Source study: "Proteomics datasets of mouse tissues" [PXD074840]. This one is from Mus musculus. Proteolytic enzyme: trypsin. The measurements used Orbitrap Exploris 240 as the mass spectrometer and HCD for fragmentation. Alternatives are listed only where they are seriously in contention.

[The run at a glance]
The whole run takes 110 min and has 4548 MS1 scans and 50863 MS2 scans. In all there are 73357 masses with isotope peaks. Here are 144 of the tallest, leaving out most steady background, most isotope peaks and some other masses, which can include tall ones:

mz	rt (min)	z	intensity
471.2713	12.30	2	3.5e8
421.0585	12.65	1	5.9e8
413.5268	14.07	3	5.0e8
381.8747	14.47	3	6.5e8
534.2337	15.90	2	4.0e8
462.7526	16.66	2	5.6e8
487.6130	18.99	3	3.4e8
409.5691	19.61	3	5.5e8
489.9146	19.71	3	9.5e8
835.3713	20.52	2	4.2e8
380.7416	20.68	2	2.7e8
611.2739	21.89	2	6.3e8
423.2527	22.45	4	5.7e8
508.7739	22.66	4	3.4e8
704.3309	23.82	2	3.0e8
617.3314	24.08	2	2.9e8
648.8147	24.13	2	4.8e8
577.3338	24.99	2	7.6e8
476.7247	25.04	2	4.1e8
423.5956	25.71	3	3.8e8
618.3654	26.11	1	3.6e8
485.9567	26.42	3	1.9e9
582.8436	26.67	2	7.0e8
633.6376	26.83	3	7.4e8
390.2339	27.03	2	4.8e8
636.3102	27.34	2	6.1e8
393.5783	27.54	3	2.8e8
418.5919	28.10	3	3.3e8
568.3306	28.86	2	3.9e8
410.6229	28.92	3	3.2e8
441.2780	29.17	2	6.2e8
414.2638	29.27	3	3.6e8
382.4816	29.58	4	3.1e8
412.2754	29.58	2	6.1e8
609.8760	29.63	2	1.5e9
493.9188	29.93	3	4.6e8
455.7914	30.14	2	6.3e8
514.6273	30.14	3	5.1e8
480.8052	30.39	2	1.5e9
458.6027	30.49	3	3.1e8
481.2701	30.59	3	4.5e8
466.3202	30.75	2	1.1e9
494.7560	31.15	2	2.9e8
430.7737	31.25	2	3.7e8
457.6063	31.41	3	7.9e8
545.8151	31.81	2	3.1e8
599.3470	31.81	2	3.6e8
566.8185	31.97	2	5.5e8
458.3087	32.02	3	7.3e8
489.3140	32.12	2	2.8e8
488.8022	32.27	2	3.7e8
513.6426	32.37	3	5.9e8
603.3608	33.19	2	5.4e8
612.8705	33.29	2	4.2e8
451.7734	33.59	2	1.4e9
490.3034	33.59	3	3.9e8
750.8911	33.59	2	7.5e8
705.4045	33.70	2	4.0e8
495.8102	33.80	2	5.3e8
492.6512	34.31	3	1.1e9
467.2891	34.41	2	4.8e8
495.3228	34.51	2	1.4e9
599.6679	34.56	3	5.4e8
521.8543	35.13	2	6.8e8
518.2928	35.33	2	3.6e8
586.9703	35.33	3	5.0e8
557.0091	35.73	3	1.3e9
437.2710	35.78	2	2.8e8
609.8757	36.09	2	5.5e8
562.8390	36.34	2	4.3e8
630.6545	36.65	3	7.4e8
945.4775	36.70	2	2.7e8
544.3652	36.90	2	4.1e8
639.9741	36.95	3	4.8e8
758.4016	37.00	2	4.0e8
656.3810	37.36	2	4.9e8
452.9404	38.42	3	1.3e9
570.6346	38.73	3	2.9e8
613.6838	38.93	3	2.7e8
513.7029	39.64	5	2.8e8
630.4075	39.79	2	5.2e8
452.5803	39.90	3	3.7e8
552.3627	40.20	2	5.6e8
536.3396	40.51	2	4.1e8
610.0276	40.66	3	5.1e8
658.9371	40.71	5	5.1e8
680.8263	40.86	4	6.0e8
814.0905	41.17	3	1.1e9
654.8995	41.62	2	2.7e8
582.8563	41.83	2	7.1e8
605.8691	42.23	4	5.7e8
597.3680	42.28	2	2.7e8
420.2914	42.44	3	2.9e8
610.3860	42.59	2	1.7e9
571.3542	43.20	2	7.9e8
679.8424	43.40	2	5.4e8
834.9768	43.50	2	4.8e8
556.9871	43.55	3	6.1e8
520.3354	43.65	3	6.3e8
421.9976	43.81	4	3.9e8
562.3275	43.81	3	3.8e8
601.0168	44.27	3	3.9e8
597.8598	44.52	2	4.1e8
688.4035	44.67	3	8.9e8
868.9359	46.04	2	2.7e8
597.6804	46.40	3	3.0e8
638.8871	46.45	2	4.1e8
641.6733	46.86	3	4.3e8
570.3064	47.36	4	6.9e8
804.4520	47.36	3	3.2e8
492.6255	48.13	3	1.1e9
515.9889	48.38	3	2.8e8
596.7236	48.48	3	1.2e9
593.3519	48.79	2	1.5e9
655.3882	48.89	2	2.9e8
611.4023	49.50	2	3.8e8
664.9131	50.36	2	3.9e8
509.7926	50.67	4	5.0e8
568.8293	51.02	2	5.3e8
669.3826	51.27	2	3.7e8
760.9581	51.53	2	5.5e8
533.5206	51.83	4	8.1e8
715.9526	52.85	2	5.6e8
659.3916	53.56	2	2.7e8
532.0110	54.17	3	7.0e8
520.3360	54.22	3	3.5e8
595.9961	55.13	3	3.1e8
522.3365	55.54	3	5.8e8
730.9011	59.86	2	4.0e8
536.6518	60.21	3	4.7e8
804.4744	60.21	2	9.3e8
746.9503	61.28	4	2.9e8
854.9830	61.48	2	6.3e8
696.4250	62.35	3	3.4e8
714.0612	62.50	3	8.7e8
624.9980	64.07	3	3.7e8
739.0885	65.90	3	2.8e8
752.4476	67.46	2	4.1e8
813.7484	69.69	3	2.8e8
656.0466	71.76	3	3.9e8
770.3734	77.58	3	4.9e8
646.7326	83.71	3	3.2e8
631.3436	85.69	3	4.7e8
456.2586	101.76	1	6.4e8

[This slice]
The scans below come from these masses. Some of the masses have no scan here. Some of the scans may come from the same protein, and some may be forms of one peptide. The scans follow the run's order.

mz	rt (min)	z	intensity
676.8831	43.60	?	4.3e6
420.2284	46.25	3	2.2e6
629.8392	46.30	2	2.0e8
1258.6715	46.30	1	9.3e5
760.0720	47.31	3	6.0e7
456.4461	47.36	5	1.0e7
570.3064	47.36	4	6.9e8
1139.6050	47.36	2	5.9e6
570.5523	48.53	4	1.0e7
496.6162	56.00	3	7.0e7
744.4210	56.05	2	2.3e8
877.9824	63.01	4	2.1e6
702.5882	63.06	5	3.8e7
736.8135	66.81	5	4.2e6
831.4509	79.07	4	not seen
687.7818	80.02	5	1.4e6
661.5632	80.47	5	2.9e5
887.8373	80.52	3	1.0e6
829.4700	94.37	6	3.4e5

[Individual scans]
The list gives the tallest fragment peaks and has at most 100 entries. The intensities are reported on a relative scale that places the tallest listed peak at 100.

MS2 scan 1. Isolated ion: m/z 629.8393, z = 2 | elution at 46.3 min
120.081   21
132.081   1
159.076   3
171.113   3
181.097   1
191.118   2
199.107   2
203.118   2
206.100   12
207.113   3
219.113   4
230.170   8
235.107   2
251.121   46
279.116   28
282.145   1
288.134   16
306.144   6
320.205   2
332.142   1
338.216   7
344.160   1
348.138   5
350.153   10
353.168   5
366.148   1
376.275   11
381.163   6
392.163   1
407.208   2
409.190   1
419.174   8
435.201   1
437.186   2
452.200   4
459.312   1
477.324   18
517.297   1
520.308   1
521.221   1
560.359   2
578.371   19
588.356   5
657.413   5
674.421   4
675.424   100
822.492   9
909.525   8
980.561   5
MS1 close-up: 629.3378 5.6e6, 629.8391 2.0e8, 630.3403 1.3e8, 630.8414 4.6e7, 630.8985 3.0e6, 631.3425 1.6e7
Assignments: 675.424 y4, 251.121 a2, 279.116 b2, 120.081 F immonium, 578.371 y3, 477.324 y2, 288.134 int. FAS-H2O, 376.275 y1, 350.153 b3, 822.492 y5, 230.170 intact tag, 909.525 y6, 419.174 b4-H2O, 338.216 y4 2+, 306.144 int. FAS, 657.413 y4-H2O, 980.561 y7, 219.113 int. FA, 159.076 int. AS, 207.113 int. SF-CO, 171.113 int. PT-CO, 437.186 b4, 235.107 int. SF, 199.107 int. PT, 191.118 int. FA-CO, 560.359 y3-H2O, 332.142 b3-H2O, 409.190 a4, 459.312 y2-H2O, 181.097 int. PT-H2O
ID: MFASFPTTK[TMT6plex], confident
Protein: Hemoglobin subunit alpha (Hba, P01942) (or a close relative)

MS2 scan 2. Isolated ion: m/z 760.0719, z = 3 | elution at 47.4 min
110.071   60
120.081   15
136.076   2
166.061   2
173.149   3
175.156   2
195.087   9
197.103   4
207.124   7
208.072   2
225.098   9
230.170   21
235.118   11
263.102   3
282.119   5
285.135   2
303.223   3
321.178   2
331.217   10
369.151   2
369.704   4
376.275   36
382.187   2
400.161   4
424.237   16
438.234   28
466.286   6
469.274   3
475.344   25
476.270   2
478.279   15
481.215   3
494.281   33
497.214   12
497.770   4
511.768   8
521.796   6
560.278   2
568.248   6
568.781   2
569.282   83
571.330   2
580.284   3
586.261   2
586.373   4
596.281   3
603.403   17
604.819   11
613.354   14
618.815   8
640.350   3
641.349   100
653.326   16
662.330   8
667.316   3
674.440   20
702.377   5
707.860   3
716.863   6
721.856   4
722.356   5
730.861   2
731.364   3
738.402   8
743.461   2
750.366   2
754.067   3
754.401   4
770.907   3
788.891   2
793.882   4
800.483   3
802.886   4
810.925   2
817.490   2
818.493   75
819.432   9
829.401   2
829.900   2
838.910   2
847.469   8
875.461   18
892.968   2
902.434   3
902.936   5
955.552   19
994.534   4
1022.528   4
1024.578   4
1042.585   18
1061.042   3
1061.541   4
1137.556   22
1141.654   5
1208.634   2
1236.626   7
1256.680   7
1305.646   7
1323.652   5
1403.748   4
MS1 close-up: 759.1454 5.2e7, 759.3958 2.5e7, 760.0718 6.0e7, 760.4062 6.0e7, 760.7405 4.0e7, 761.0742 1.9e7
Assignments: 641.349 b3, 569.282 b7 2+, 818.493 y6, 110.071 H immonium, 376.275 y1, 494.281 b2, 438.234 b5 2+, 475.344 y2, 1137.556 b7, 230.170 intact tag, 674.440 y4, 955.552 y7, 875.461 b5, 1042.585 y8, 603.403 y3, 653.326 b9-H2O 2+, 478.279 y7 2+, 120.081 F immonium, 613.354 a3, 497.214 int. PHFD, 235.118 int. PH, 331.217 b1, 195.087 int. HG, 225.098 int. SH, 819.432 y13 2+, 618.815 b8 2+, 662.330 b9 2+, 738.402 b4, 511.768 b6 2+, 847.469 a5, 207.124 int. PH-CO, 1305.646 b9-H2O, 1236.626 b8, 1256.680 y10, 521.796 y8 2+, 466.286 a2, 702.377 y11 2+, 1141.654 y9, 1323.652 b9, 282.119 int. SHG, 722.356 b10-H2O 2+ isotope, 902.936 b14 2+ isotope, 400.161 int. HFD, 793.882 b12-H2O 2+, 586.373 y3-NH3, 754.401 p-NH3 3+, 1022.528 b6, 994.534 a6, 1403.748 y11, 802.886 b12 2+, 197.103 int. SH-CO, 721.856 b10-H2O 2+, 1024.578 y8-H2O, 800.483 y6-H2O, 303.223 a1, 263.102 int. FD, 469.274 y7-H2O 2+, 770.907 y12 2+, 731.364 b10 2+ isotope, 902.434 b14 2+, 596.281 int. PHFDV, 754.067 p-H2O 3+, 743.461 y5-H2O, 730.861 b10 2+, 560.278 b7-H2O 2+, 382.187 int. FPH, 476.270 b2-H2O, 829.900 b13-H2O 2+ isotope, 1208.634 a8, 750.366 b11-H2O 2+, 571.330 y9 2+, 136.076 Y immonium, 810.925 y13-NH3 2+, 892.968 y14 2+, 829.401 b13-H2O 2+, 369.151 int. SHGS, 285.135 int. HF
ID: [TMT6plex]-TYFPHFDVSHGSAQVK[TMT6plex], confident
Protein: Hemoglobin subunit alpha (Hba, P01942) (or a close relative)

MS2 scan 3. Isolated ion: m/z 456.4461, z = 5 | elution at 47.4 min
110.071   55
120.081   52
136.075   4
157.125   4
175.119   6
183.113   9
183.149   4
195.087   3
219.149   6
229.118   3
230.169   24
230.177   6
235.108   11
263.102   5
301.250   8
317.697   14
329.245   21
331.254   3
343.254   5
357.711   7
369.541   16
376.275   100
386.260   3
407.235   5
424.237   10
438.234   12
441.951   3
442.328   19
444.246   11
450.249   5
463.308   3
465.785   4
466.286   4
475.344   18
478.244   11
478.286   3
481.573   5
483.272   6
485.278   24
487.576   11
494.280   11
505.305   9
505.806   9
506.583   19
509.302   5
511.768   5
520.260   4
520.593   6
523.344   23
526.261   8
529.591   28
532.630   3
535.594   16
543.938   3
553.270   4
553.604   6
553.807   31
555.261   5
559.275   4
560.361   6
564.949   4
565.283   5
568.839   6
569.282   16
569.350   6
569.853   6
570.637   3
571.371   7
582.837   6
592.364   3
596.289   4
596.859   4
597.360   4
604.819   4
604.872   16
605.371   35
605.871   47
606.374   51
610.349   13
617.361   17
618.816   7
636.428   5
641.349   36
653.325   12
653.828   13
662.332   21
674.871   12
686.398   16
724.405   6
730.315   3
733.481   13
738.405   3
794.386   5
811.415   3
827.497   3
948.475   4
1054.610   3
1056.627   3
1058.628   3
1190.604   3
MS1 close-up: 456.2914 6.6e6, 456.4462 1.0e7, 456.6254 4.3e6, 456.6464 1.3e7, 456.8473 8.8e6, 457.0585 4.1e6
The same neutral mass as scan 2, in a different charge state and at about the same time. Shared peaks include scan 2's b4, b5 2+, b6 2+, b7 2+, b8 2+, b9 2+, y1 and y2.
Assignments: 376.275 y1, 110.071 H immonium, 120.081 F immonium, 641.349 b3, 230.169 intact tag, 662.332 b9 2+, 506.583 b11 3+, 475.344 y2, 535.594 b12 3+, 569.282 b7 2+, 653.828 b9-H2O 2+ isotope, 438.234 b5 2+, 653.325 b9-H2O 2+, 494.280 b2, 487.576 b10 3+, 618.816 b8 2+, 511.768 b6 2+, 466.286 a2, 136.075 Y immonium, 559.275 b13 3+, 738.405 b4
ID: [TMT6plex]-TYFPHFDVSHGSAQVK[TMT6plex], confident
Protein: Hemoglobin subunit alpha (Hba, P01942) (or a close relative)

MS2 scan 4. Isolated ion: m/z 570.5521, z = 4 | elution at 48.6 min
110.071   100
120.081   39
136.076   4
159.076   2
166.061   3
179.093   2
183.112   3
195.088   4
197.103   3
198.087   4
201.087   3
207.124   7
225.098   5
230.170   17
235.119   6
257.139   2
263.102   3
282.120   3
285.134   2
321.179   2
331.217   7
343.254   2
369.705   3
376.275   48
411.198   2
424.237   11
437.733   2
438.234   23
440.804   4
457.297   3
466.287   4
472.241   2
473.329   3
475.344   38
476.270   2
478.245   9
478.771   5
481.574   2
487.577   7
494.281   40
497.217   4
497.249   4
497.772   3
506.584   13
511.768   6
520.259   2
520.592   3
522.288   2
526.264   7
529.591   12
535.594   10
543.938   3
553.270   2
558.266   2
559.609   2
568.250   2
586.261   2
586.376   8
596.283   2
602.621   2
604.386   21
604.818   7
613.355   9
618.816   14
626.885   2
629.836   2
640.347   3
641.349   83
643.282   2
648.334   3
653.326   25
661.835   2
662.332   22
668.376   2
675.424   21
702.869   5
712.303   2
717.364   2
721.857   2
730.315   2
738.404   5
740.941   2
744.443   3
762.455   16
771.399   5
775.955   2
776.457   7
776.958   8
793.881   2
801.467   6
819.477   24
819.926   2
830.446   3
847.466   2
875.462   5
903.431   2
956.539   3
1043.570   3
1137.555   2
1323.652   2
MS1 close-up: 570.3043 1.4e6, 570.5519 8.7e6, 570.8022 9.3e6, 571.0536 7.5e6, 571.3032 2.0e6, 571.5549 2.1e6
Relative to scan 3, this peptide measures about 0.99 Da heavier. The peaks in common include scan 3's b6 2+, b8 2+, b9 2+, b10 3+, b11 3+, b12 3+, y1 and y2.
Assignments: 110.071 H immonium, 641.349 b3, 376.275 y1, 494.281 b2, 120.081 F immonium, 475.344 y2, 653.326 b9-H2O 2+, 819.477 y6, 438.234 b5 2+, 662.332 b9 2+, 675.424 y4, 604.386 y3, 230.170 intact tag, 762.455 y5, 618.816 b8 2+, 506.584 b11 3+, 535.594 b12 3+, 613.355 a3, 586.376 y3-H2O, 487.577 b10 3+, 331.217 b1, 207.124 int. PH-CO, 511.768 b6 2+, 235.119 int. PH, 801.467 y6-H2O, 738.404 b4, 478.771 y7 2+, 702.869 y11 2+, 875.462 b5, 771.399 y12 2+, 225.098 int. SH, 466.287 a2, 195.088 int. HG, 136.076 Y immonium, 497.217 int. PHFD, 1043.570 y8, 201.087 int. AQ[Deamidated], 956.539 y7, 263.102 int. FD, 282.120 int. SHG, 197.103 int. SH-CO, 744.443 y5-H2O, 476.270 b2-H2O, 1137.555 b7, 819.926 y13 2+, 596.283 int. PHFDV, 793.881 b12-H2O 2+, 522.288 y8 2+, 159.076 int. SA, 257.139 int. HF-CO, 1323.652 b9, 285.134 int. HF, 847.466 a5, 721.857 b10-H2O 2+
ID: [TMT6plex]-TYFPHFDVSHGSAQ[Deamidated]VK[TMT6plex], confident
Protein: Hemoglobin subunit alpha (Hba, P01942) (or a close relative)

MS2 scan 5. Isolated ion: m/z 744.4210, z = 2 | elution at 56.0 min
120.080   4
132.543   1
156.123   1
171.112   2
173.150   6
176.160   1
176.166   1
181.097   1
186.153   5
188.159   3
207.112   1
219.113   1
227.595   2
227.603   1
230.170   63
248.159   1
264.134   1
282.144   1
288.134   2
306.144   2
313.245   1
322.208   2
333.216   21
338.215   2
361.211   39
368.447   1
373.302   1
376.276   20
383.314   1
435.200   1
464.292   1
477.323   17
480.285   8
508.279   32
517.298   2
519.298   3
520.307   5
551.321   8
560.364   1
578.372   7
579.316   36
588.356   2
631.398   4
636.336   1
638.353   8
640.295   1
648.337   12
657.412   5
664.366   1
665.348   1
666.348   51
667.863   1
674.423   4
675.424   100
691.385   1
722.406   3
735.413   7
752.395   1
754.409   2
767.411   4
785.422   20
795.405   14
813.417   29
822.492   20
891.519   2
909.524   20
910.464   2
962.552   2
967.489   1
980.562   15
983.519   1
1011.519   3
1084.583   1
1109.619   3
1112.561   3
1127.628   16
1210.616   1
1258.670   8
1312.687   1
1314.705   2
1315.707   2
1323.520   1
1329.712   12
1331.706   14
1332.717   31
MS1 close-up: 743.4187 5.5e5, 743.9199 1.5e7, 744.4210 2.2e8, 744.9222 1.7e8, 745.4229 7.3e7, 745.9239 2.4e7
Compared with scan 1, the neutral mass is about 229.16 Da heavier. The peaks in common include that scan's y1, y2, y3, y4, y4 2+, y5, y6 and y7. Moved by the same mass: that scan's b2 to 508.279, b3 to 579.316, b4 to 666.348.
Assignments: 675.424 y4, 230.170 intact tag, 666.348 b4, 361.211 b1, 579.316 b3, 508.279 b2, 813.417 b5, 333.216 a1, 822.492 y5, 785.422 a5, 376.276 y1, 909.524 y6, 477.323 y2, 1127.628 y8, 980.562 y7, 795.405 b5-H2O, 648.337 b4-H2O, 480.285 a2, 638.353 a4, 551.321 a3, 735.413 p-H2O 2+, 578.372 y3, 657.412 y4-H2O, 120.080 F immonium, 1112.561 b8, 1011.519 b7, 1109.619 y8-H2O, 306.144 int. FAS, 891.519 y6-H2O, 962.552 y7-H2O, 288.134 int. FAS-H2O, 338.215 y4 2+, 910.464 b6, 219.113 int. FA, 560.364 y3-H2O, 983.519 a7
ID: [TMT6plex]-MFASFPTTK[TMT6plex], confident
Protein: Hemoglobin subunit alpha (Hba, P01942) (or a close relative)

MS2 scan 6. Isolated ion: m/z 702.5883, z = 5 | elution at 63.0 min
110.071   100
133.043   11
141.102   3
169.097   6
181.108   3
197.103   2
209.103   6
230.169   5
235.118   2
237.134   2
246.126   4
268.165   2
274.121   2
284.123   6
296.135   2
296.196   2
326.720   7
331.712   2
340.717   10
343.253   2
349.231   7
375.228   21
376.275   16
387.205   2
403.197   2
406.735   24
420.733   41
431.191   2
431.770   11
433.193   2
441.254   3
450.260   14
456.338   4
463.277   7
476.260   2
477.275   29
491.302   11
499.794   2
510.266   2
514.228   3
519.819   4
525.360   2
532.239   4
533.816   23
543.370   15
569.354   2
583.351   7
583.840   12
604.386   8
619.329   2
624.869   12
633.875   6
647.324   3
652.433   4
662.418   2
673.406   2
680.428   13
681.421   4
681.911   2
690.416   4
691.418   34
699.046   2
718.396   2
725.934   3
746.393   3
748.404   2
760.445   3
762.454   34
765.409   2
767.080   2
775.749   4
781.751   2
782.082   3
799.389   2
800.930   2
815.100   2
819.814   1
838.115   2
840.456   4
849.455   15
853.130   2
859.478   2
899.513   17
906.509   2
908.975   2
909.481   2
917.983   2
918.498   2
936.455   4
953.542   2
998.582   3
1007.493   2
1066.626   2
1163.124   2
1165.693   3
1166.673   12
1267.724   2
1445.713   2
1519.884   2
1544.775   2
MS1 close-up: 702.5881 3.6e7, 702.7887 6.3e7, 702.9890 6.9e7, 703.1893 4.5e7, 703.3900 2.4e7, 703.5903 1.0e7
Assignments: 110.071 H immonium, 420.733 b5 2+, 691.418 y4, 762.454 y5, 477.275 b6 2+, 533.816 b7 2+, 899.513 y6, 376.275 y1, 543.370 b3, 849.455 y14 2+, 450.260 y6 2+, 680.428 b4, 624.869 b9-H2O 2+, 1166.673 y9, 583.840 y9 2+, 133.043 C(cam) immonium, 491.302 y2, 340.717 b4 2+, 604.386 y3, 583.351 b8 2+, 209.103 int. HA, 284.123 int. PAD, 633.875 b9 2+, 169.097 int. PA, 230.169 intact tag, 456.338 b2, 840.456 b5, 532.239 int. PADFT, 246.126 int. C[Carbamidomethyl]L-CO, 652.433 a4, 690.416 b10 2+, 725.934 b11 2+, 782.082 y20 3+, 998.582 y7, 441.254 y6-H2O 2+, 141.102 int. PA-CO, 760.445 b12-H2O 2+, 181.108 int. HA-CO, 1165.693 b8, 387.205 int. C[Carbamidomethyl]LL, 525.360 b3-H2O, 662.418 b4-H2O, 699.046 b17 3+, 917.983 y15 2+, 800.930 y13 2+, 1163.124 b19-H2O 2+, 343.253 b1, 274.121 int. C[Carbamidomethyl]L, 431.191 int. PADF, 909.481 y15-H2O 2+ isotope, 906.509 b14 2+, 331.712 b4-H2O 2+, 296.135 int. ASH, 235.118 int. HP, 953.542 b6, 268.165 int. PAV, 815.100 y21 3+, 499.794 y7 2+, 237.134 int. VH, 433.193 int. ASHH, 1519.884 b12-H2O, 765.409 y12 2+, 1066.626 b7, 908.975 y15-H2O 2+, 781.751 b19 3+, 673.406 y4-H2O, 476.260 int. PAVHA, 1267.724 y10
ID: [TMT6plex]-LLSHC[Carbamidomethyl]LLVTLASHHPADFTPAVHASLDK[TMT6plex], confident
Protein: Hemoglobin subunit alpha (Hba, P01942) (or a close relative)

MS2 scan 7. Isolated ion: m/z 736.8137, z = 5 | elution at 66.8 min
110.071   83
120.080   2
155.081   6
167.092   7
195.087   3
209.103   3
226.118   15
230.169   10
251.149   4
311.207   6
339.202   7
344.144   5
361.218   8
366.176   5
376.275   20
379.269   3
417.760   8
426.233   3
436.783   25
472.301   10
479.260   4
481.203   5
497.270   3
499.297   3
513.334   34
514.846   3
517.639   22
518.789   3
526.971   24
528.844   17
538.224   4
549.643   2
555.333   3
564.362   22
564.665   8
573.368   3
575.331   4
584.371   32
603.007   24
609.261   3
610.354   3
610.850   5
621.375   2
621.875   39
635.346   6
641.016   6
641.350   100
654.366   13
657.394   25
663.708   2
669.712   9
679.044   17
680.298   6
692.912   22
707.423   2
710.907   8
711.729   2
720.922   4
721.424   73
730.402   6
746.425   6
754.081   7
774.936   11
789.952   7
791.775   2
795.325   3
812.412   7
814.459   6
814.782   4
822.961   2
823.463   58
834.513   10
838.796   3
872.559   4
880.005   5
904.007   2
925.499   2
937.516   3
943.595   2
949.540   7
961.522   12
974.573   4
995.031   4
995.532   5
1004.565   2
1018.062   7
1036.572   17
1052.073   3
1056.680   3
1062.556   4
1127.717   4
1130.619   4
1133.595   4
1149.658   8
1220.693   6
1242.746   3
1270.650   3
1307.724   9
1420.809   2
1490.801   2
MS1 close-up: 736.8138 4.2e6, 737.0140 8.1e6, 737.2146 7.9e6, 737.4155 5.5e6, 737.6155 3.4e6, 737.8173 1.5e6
Assignments: 641.350 b15 3+, 110.071 H immonium, 721.424 y4, 823.463 y14 2+, 621.875 b8 2+, 513.334 y2, 584.371 y3, 436.783 b4 2+, 657.394 b9 2+, 526.971 b12 3+, 603.007 b14 3+, 692.912 b10 2+, 564.362 b7 2+, 376.275 y1, 1036.572 y7, 528.844 b6 2+, 679.044 b16 3+, 226.118 int. PGA, 654.366 y10 2+, 961.522 b15 2+, 774.936 y13 2+, 230.169 intact tag, 834.513 y5, 472.301 b5 2+, 1307.724 y10, 361.218 y4 2+, 710.907 y11 2+, 417.760 y5 2+, 1149.658 y8, 564.665 b13 3+, 789.952 b12 2+, 167.092 int. GH-CO, 1018.062 b16 2+, 339.202 int. LPGA, 949.540 y6, 754.081 b19 3+, 746.425 y12 2+, 814.459 y14-H2O 2+, 155.081 int. PG, 730.402 b18 3+, 1220.693 y9, 610.850 y9 2+, 995.532 y17 2+ isotope, 344.144 int. LDD, 880.005 y15 2+, 366.176 int. HLD, 481.203 int. HLDD, 1127.717 b7, 575.331 y8 2+, 872.559 b4, 251.149 int. HL, 1130.619 b19 2+, 995.031 y17 2+, 1242.746 b8, 497.270 int. PGALSA, 518.789 y7 2+, 209.103 int. HA, 426.233 int. PGALS, 1056.680 b6, 937.516 y16 2+, 195.087 int. GH, 379.269 b3 2+, 1420.809 y11, 791.775 b20 3+, 943.595 b5, 904.007 b14 2+
ID: [TMT6plex]-K[TMT6plex]VADALAS[Formyl]AAGHLDDLPGALSALSDLHAHK[TMT6plex], fairly confident
Protein: Hemoglobin subunit alpha (Hba, P01942) (or a close relative)

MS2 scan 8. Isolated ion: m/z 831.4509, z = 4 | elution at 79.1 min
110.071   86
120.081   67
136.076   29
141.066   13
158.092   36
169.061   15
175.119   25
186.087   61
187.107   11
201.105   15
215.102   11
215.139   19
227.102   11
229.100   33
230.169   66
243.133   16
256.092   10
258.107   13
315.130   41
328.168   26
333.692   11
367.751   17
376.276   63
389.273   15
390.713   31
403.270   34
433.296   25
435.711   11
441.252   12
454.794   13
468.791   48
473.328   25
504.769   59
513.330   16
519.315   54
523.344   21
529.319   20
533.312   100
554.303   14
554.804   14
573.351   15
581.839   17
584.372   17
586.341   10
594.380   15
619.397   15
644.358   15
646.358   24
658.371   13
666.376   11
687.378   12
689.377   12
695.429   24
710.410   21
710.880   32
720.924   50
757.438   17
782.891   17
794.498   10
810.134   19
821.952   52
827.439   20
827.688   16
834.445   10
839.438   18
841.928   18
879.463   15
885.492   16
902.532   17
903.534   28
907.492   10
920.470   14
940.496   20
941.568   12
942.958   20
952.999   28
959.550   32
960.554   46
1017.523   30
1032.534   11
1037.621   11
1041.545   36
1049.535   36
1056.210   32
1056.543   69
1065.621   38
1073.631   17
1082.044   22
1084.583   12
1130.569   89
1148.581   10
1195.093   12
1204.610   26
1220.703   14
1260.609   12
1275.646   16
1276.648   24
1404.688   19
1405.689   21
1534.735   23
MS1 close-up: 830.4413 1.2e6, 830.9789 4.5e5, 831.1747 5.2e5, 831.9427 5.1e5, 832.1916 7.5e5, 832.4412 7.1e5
Assignments: 110.071 H immonium, 230.169 intact tag, 376.276 y1, 1204.610 b11-NH3, 839.438 b15 2+, 782.891 b14 2+, 584.372 y3, 513.330 y2, 885.492 b7, 1220.703 y9, 1084.583 b10, 586.341 b4
ID: [TMT6plex]-VADALAN[Deamidated]AAGHLDDLPGALSALSDLHAHK[TMT6plex], leaning
Protein: a variant or close relative of Hemoglobin subunit alpha (Hba, P01942), if the peptide is right

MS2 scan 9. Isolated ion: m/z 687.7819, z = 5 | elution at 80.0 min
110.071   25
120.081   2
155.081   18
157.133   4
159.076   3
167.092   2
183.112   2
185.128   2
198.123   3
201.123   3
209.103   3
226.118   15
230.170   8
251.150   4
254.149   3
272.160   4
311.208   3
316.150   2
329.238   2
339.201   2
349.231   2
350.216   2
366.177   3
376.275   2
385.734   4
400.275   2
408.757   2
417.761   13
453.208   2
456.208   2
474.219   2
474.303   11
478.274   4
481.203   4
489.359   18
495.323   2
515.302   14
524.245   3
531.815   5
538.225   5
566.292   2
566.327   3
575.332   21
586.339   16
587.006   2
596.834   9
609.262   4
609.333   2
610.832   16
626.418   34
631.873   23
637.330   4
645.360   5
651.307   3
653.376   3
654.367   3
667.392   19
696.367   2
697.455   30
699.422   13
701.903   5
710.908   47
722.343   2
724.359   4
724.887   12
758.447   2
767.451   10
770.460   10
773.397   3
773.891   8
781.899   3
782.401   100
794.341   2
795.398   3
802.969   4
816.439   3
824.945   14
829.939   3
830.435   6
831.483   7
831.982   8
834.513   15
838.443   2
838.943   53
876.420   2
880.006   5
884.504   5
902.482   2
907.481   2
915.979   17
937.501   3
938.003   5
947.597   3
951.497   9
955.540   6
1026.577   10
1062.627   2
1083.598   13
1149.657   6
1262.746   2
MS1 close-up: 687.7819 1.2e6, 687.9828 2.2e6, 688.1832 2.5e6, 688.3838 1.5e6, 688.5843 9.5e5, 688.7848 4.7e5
Assignments: 782.401 b14 2+, 838.943 b15 2+, 710.908 y11 2+, 626.418 y3, 697.455 y4, 110.071 H immonium, 631.873 y9 2+, 575.332 y8 2+, 667.392 y10 2+, 155.081 int. PG, 489.359 y2, 915.979 b17 2+, 586.339 b4, 610.832 b11 2+, 834.513 y5, 226.118 int. PGA, 515.302 b3, 1083.598 b10, 699.422 b5, 417.761 y5 2+, 724.887 b13 2+, 474.303 y6 2+, 767.451 y12 2+, 770.460 b6, 1026.577 b9, 951.497 b18 2+, 773.891 b14-NH3 2+, 831.982 y14 2+ isotope, 230.170 intact tag, 831.483 y14 2+, 955.540 b8, 1149.657 y8, 830.435 b15-NH3 2+, 884.504 b7, 701.903 y11-H2O 2+, 531.815 y7 2+, 880.006 y15 2+, 481.203 int. HLDD, 157.133 int. AL-CO, 802.969 y13 2+, 272.160 int. ALS, 251.150 int. HL, 254.149 int. ALS-H2O, 209.103 int. HA, 947.597 y6, 773.397 b14-H2O 2+, 159.076 int. SA, 366.177 int. HLD, 566.327 y8-H2O 2+, 201.123 int. LS, 829.939 b15-H2O 2+, 329.238 b1, 453.208 int. SDLH, 316.150 int. LSD, 495.323 int. HK[TMT6plex], 183.112 int. LS-H2O, 185.128 int. AL, 349.231 y4 2+, 587.006 y15 3+, 400.275 b2, 339.201 int. LPGA, 1262.746 y9, 758.447 y12-H2O 2+, 1062.627 y7
ID: [TMT6plex]-VADALANAAGHLDDLPGALSALSDLHAHK[TMT6plex]L, confident
Protein: a variant or close relative of Hemoglobin subunit alpha (Hba, P01942)

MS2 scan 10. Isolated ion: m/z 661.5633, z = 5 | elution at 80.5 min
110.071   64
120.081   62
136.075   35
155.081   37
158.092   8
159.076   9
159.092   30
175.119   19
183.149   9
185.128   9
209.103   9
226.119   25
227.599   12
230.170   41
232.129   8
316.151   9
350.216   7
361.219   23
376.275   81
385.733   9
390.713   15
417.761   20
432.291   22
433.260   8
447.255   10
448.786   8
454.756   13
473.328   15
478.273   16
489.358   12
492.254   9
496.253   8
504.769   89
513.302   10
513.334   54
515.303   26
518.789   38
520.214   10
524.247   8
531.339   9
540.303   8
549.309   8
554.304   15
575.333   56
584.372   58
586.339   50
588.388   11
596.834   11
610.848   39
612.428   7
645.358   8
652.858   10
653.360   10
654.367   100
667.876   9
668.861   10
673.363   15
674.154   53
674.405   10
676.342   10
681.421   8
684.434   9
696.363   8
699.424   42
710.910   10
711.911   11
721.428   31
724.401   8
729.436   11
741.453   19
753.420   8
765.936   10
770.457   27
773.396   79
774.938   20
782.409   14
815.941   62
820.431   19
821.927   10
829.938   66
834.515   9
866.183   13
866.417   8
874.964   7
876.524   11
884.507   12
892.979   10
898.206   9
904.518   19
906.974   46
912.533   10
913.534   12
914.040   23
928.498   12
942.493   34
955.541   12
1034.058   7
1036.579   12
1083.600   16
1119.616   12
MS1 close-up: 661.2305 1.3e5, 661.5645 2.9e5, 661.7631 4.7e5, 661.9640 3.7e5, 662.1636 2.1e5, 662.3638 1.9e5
Assignments: 654.367 y10 2+, 376.275 y1, 773.396 b14 2+, 829.938 b15 2+, 110.071 H immonium, 584.372 y3, 575.333 y8 2+, 513.334 y2, 586.339 b4, 906.974 b17 2+, 699.424 b5, 230.170 intact tag, 610.848 y9 2+, 518.789 y7 2+, 155.081 int. PG, 942.493 b18 2+, 721.428 y4, 770.457 b6, 515.303 b3, 226.119 int. PGA, 361.219 y4 2+, 774.938 y13 2+, 417.761 y5 2+, 1083.600 b10, 1036.579 y7, 884.507 b7, 955.541 b8, 765.936 y13-H2O 2+, 710.910 y11 2+, 834.515 y5, 185.128 int. AL, 159.076 int. SA, 209.103 int. HA, 316.151 int. LSD, 645.358 y10-H2O 2+, 549.309 y14 3+
ID: [TMT6plex]-VADALANAAGHLDD[Dehydrated]LPGALSALSDLHAHK[TMT6plex], tentative / [TMT6plex]-VADALANAAGHLD[Dehydrated]DLPGALSALSDLHAHK[TMT6plex], tentative
Protein: a variant or close relative of Hemoglobin subunit alpha (Hba, P01942)

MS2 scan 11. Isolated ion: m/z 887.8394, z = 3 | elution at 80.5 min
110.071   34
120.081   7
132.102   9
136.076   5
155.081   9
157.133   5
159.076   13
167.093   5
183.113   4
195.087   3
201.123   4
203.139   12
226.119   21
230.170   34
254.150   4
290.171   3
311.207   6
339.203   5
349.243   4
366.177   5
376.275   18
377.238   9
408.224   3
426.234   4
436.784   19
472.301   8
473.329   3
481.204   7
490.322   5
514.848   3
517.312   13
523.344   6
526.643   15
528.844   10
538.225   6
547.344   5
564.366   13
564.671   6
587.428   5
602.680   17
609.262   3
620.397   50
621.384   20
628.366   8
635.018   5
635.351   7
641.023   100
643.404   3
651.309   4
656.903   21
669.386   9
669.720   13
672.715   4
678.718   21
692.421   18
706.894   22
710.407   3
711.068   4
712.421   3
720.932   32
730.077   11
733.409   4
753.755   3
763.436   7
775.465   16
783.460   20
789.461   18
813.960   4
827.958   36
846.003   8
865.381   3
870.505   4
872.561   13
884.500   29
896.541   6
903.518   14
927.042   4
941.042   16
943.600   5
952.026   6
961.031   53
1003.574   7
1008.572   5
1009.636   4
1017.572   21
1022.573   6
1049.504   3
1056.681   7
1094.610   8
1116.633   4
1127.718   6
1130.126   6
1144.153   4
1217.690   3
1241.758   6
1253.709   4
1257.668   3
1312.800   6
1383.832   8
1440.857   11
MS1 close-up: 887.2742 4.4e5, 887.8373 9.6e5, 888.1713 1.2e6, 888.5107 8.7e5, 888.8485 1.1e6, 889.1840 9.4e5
Assignments: 961.031 b15 2+, 110.071 H immonium, 230.170 intact tag, 720.932 b11 2+, 656.903 b9 2+, 226.119 int. PGA, 1017.572 b16 2+, 621.384 b8 2+, 436.784 b4 2+, 692.421 b10 2+, 789.461 b12 2+, 903.518 b14 2+, 564.366 b7 2+, 872.561 b4, 203.139 y2, 1440.857 b11, 528.844 b6 2+, 132.102 y1, 1383.832 b10, 472.301 b5 2+, 628.366 y7, 1094.610 b18 2+, 846.003 b13 2+, 1056.681 b6, 481.204 int. HLDD, 952.026 b15-H2O 2+, 1127.718 b7, 1241.758 b8, 1130.126 b19 2+, 1312.800 b9, 943.600 b5, 587.428 b1, 339.203 int. LPGA, 366.177 int. HLD, 1008.572 b16-H2O 2+, 426.234 int. PGALS, 712.421 b11-NH3 2+, 290.171 y3
ID: [TMT6plex]-K[TMT6plex]VADALANAAGHLDDLPGALSAL, confident
Protein: a variant or close relative of Hemoglobin subunit alpha (Hba, P01942)

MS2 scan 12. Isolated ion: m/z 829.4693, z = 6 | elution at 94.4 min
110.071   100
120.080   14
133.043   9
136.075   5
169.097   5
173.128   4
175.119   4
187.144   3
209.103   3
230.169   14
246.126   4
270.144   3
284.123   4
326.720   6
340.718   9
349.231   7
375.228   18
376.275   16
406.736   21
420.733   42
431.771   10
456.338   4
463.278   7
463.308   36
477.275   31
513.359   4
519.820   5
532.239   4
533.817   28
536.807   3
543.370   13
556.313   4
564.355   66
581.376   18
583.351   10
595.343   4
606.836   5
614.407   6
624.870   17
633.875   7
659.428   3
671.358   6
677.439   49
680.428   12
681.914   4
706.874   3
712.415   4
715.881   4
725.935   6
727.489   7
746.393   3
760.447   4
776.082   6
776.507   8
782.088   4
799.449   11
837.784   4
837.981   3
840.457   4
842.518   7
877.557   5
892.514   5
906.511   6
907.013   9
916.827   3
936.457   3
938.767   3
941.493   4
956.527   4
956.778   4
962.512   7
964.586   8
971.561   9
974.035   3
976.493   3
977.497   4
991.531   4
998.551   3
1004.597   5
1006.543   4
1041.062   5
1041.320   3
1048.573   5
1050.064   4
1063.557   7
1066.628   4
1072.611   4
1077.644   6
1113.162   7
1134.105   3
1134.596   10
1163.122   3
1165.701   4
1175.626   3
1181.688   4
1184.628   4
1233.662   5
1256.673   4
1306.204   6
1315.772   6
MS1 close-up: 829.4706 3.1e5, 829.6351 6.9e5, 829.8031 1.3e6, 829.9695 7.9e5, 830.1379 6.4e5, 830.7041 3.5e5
Assignments: 110.071 H immonium, 564.355 y3, 677.439 y4, 420.733 b5 2+, 463.308 y2, 477.275 b6 2+, 533.817 b7 2+, 624.870 b9-H2O 2+, 376.275 y1, 120.080 F immonium, 230.169 intact tag, 543.370 b3, 680.428 b4, 583.351 b8 2+, 133.043 C(cam) immonium, 907.013 b14 2+ isotope, 340.718 b4 2+, 776.507 y5, 964.586 y7, 633.875 b9 2+, 1113.162 y17 2+, 906.511 b14 2+, 725.935 b11 2+, 1077.644 y16 2+, 169.097 int. PA, 877.557 y6, 532.239 int. PADFT, 284.123 int. PAD, 1165.701 b8, 456.338 b2, 837.784 b21 3+, 1066.628 b7, 840.457 b5, 1181.688 y18 2+, 760.447 b12-H2O 2+, 209.103 int. HA, 1163.122 b19-H2O 2+, 659.428 y4-H2O, 837.981 b13 2+, 270.144 int. TPA
ID: [TMT6plex]-LLSHC[Carbamidomethyl]LLVTLASHHPADFTPAVHASLDK[TMT6plex]FLASVSTVLTSK[TMT6plex], tentative / [TMT6plex]-LLSHC[Carbamidomethyl]LLVTLASHHPADFTPAVHASLDK[TMT6plex]FIASVSTVLTSK[TMT6plex], tentative
Protein: Hemoglobin subunit alpha (Hba, P01942) (or a close relative)
Looks chimeric with: [TMT6plex]-AVLTIDETGTEAAAATVLQVATYSMPPIVR (4+, m/z 830.20): 175.119 y1, 513.359 b3, 581.376 y5, 614.407 b4, 712.415 y6, 727.489 b5, 799.449 y7, 842.518 b6, 962.512 y8, 971.561 b7, 1063.557 y9, 1072.611 b8, 1134.596 y10, 1233.662 y11

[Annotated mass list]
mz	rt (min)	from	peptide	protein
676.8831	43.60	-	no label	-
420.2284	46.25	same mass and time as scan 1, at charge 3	MFASFPTTK[TMT6plex]	Hba (or a close relative)
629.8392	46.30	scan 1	MFASFPTTK[TMT6plex]	Hba (or a close relative)
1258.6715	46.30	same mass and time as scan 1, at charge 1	MFASFPTTK[TMT6plex]	Hba (or a close relative)
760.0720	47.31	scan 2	[TMT6plex]-TYFPHFDVSHGSAQVK[TMT6plex]	Hba (or a close relative)
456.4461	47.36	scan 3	[TMT6plex]-TYFPHFDVSHGSAQVK[TMT6plex]	Hba (or a close relative)
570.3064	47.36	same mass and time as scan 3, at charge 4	[TMT6plex]-TYFPHFDVSHGSAQVK[TMT6plex]	Hba (or a close relative)
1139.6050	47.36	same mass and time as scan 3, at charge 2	[TMT6plex]-TYFPHFDVSHGSAQVK[TMT6plex]	Hba (or a close relative)
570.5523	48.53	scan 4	[TMT6plex]-TYFPHFDVSHGSAQ[Deamidated]VK[TMT6plex]	Hba (or a close relative)
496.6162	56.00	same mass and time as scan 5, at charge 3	[TMT6plex]-MFASFPTTK[TMT6plex]	Hba (or a close relative)
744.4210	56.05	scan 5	[TMT6plex]-MFASFPTTK[TMT6plex]	Hba (or a close relative)
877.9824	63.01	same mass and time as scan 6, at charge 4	[TMT6plex]-LLSHC[Carbamidomethyl]LLVTLASHHPADFTPAVHASLDK[TMT6plex]	Hba (or a close relative)
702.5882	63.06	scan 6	[TMT6plex]-LLSHC[Carbamidomethyl]LLVTLASHHPADFTPAVHASLDK[TMT6plex]	Hba (or a close relative)
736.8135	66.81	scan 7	[TMT6plex]-K[TMT6plex]VADALAS[Formyl]AAGHLDDLPGALSALSDLHAHK[TMT6plex]	Hba (or a close relative)
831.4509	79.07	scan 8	[TMT6plex]-VADALAN[Deamidated]AAGHLDDLPGALSALSDLHAHK[TMT6plex] (uncertain)	a variant or close relative of Hba, if the peptide is right
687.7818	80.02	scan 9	[TMT6plex]-VADALANAAGHLDDLPGALSALSDLHAHK[TMT6plex]L	a variant or close relative of Hba
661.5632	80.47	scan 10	[TMT6plex]-VADALANAAGHLDD[Dehydrated]LPGALSALSDLHAHK[TMT6plex] (site uncertain)	a variant or close relative of Hba
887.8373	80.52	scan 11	[TMT6plex]-K[TMT6plex]VADALANAAGHLDDLPGALSAL	a variant or close relative of Hba
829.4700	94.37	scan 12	[TMT6plex]-LLSHC[Carbamidomethyl]LLVTLASHHPADFTPAVHASLDK[TMT6plex]FLASVSTVLTSK[TMT6plex] (I or L uncertain)	Hba (or a close relative)

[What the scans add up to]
- Scans 1, 2, 3, 4, 5, 6, 7, 9, 10, 11 and 12: 8 peptides of Hemoglobin subunit alpha (Hba, P01942) or of its close relatives. Scan 8 may belong here too.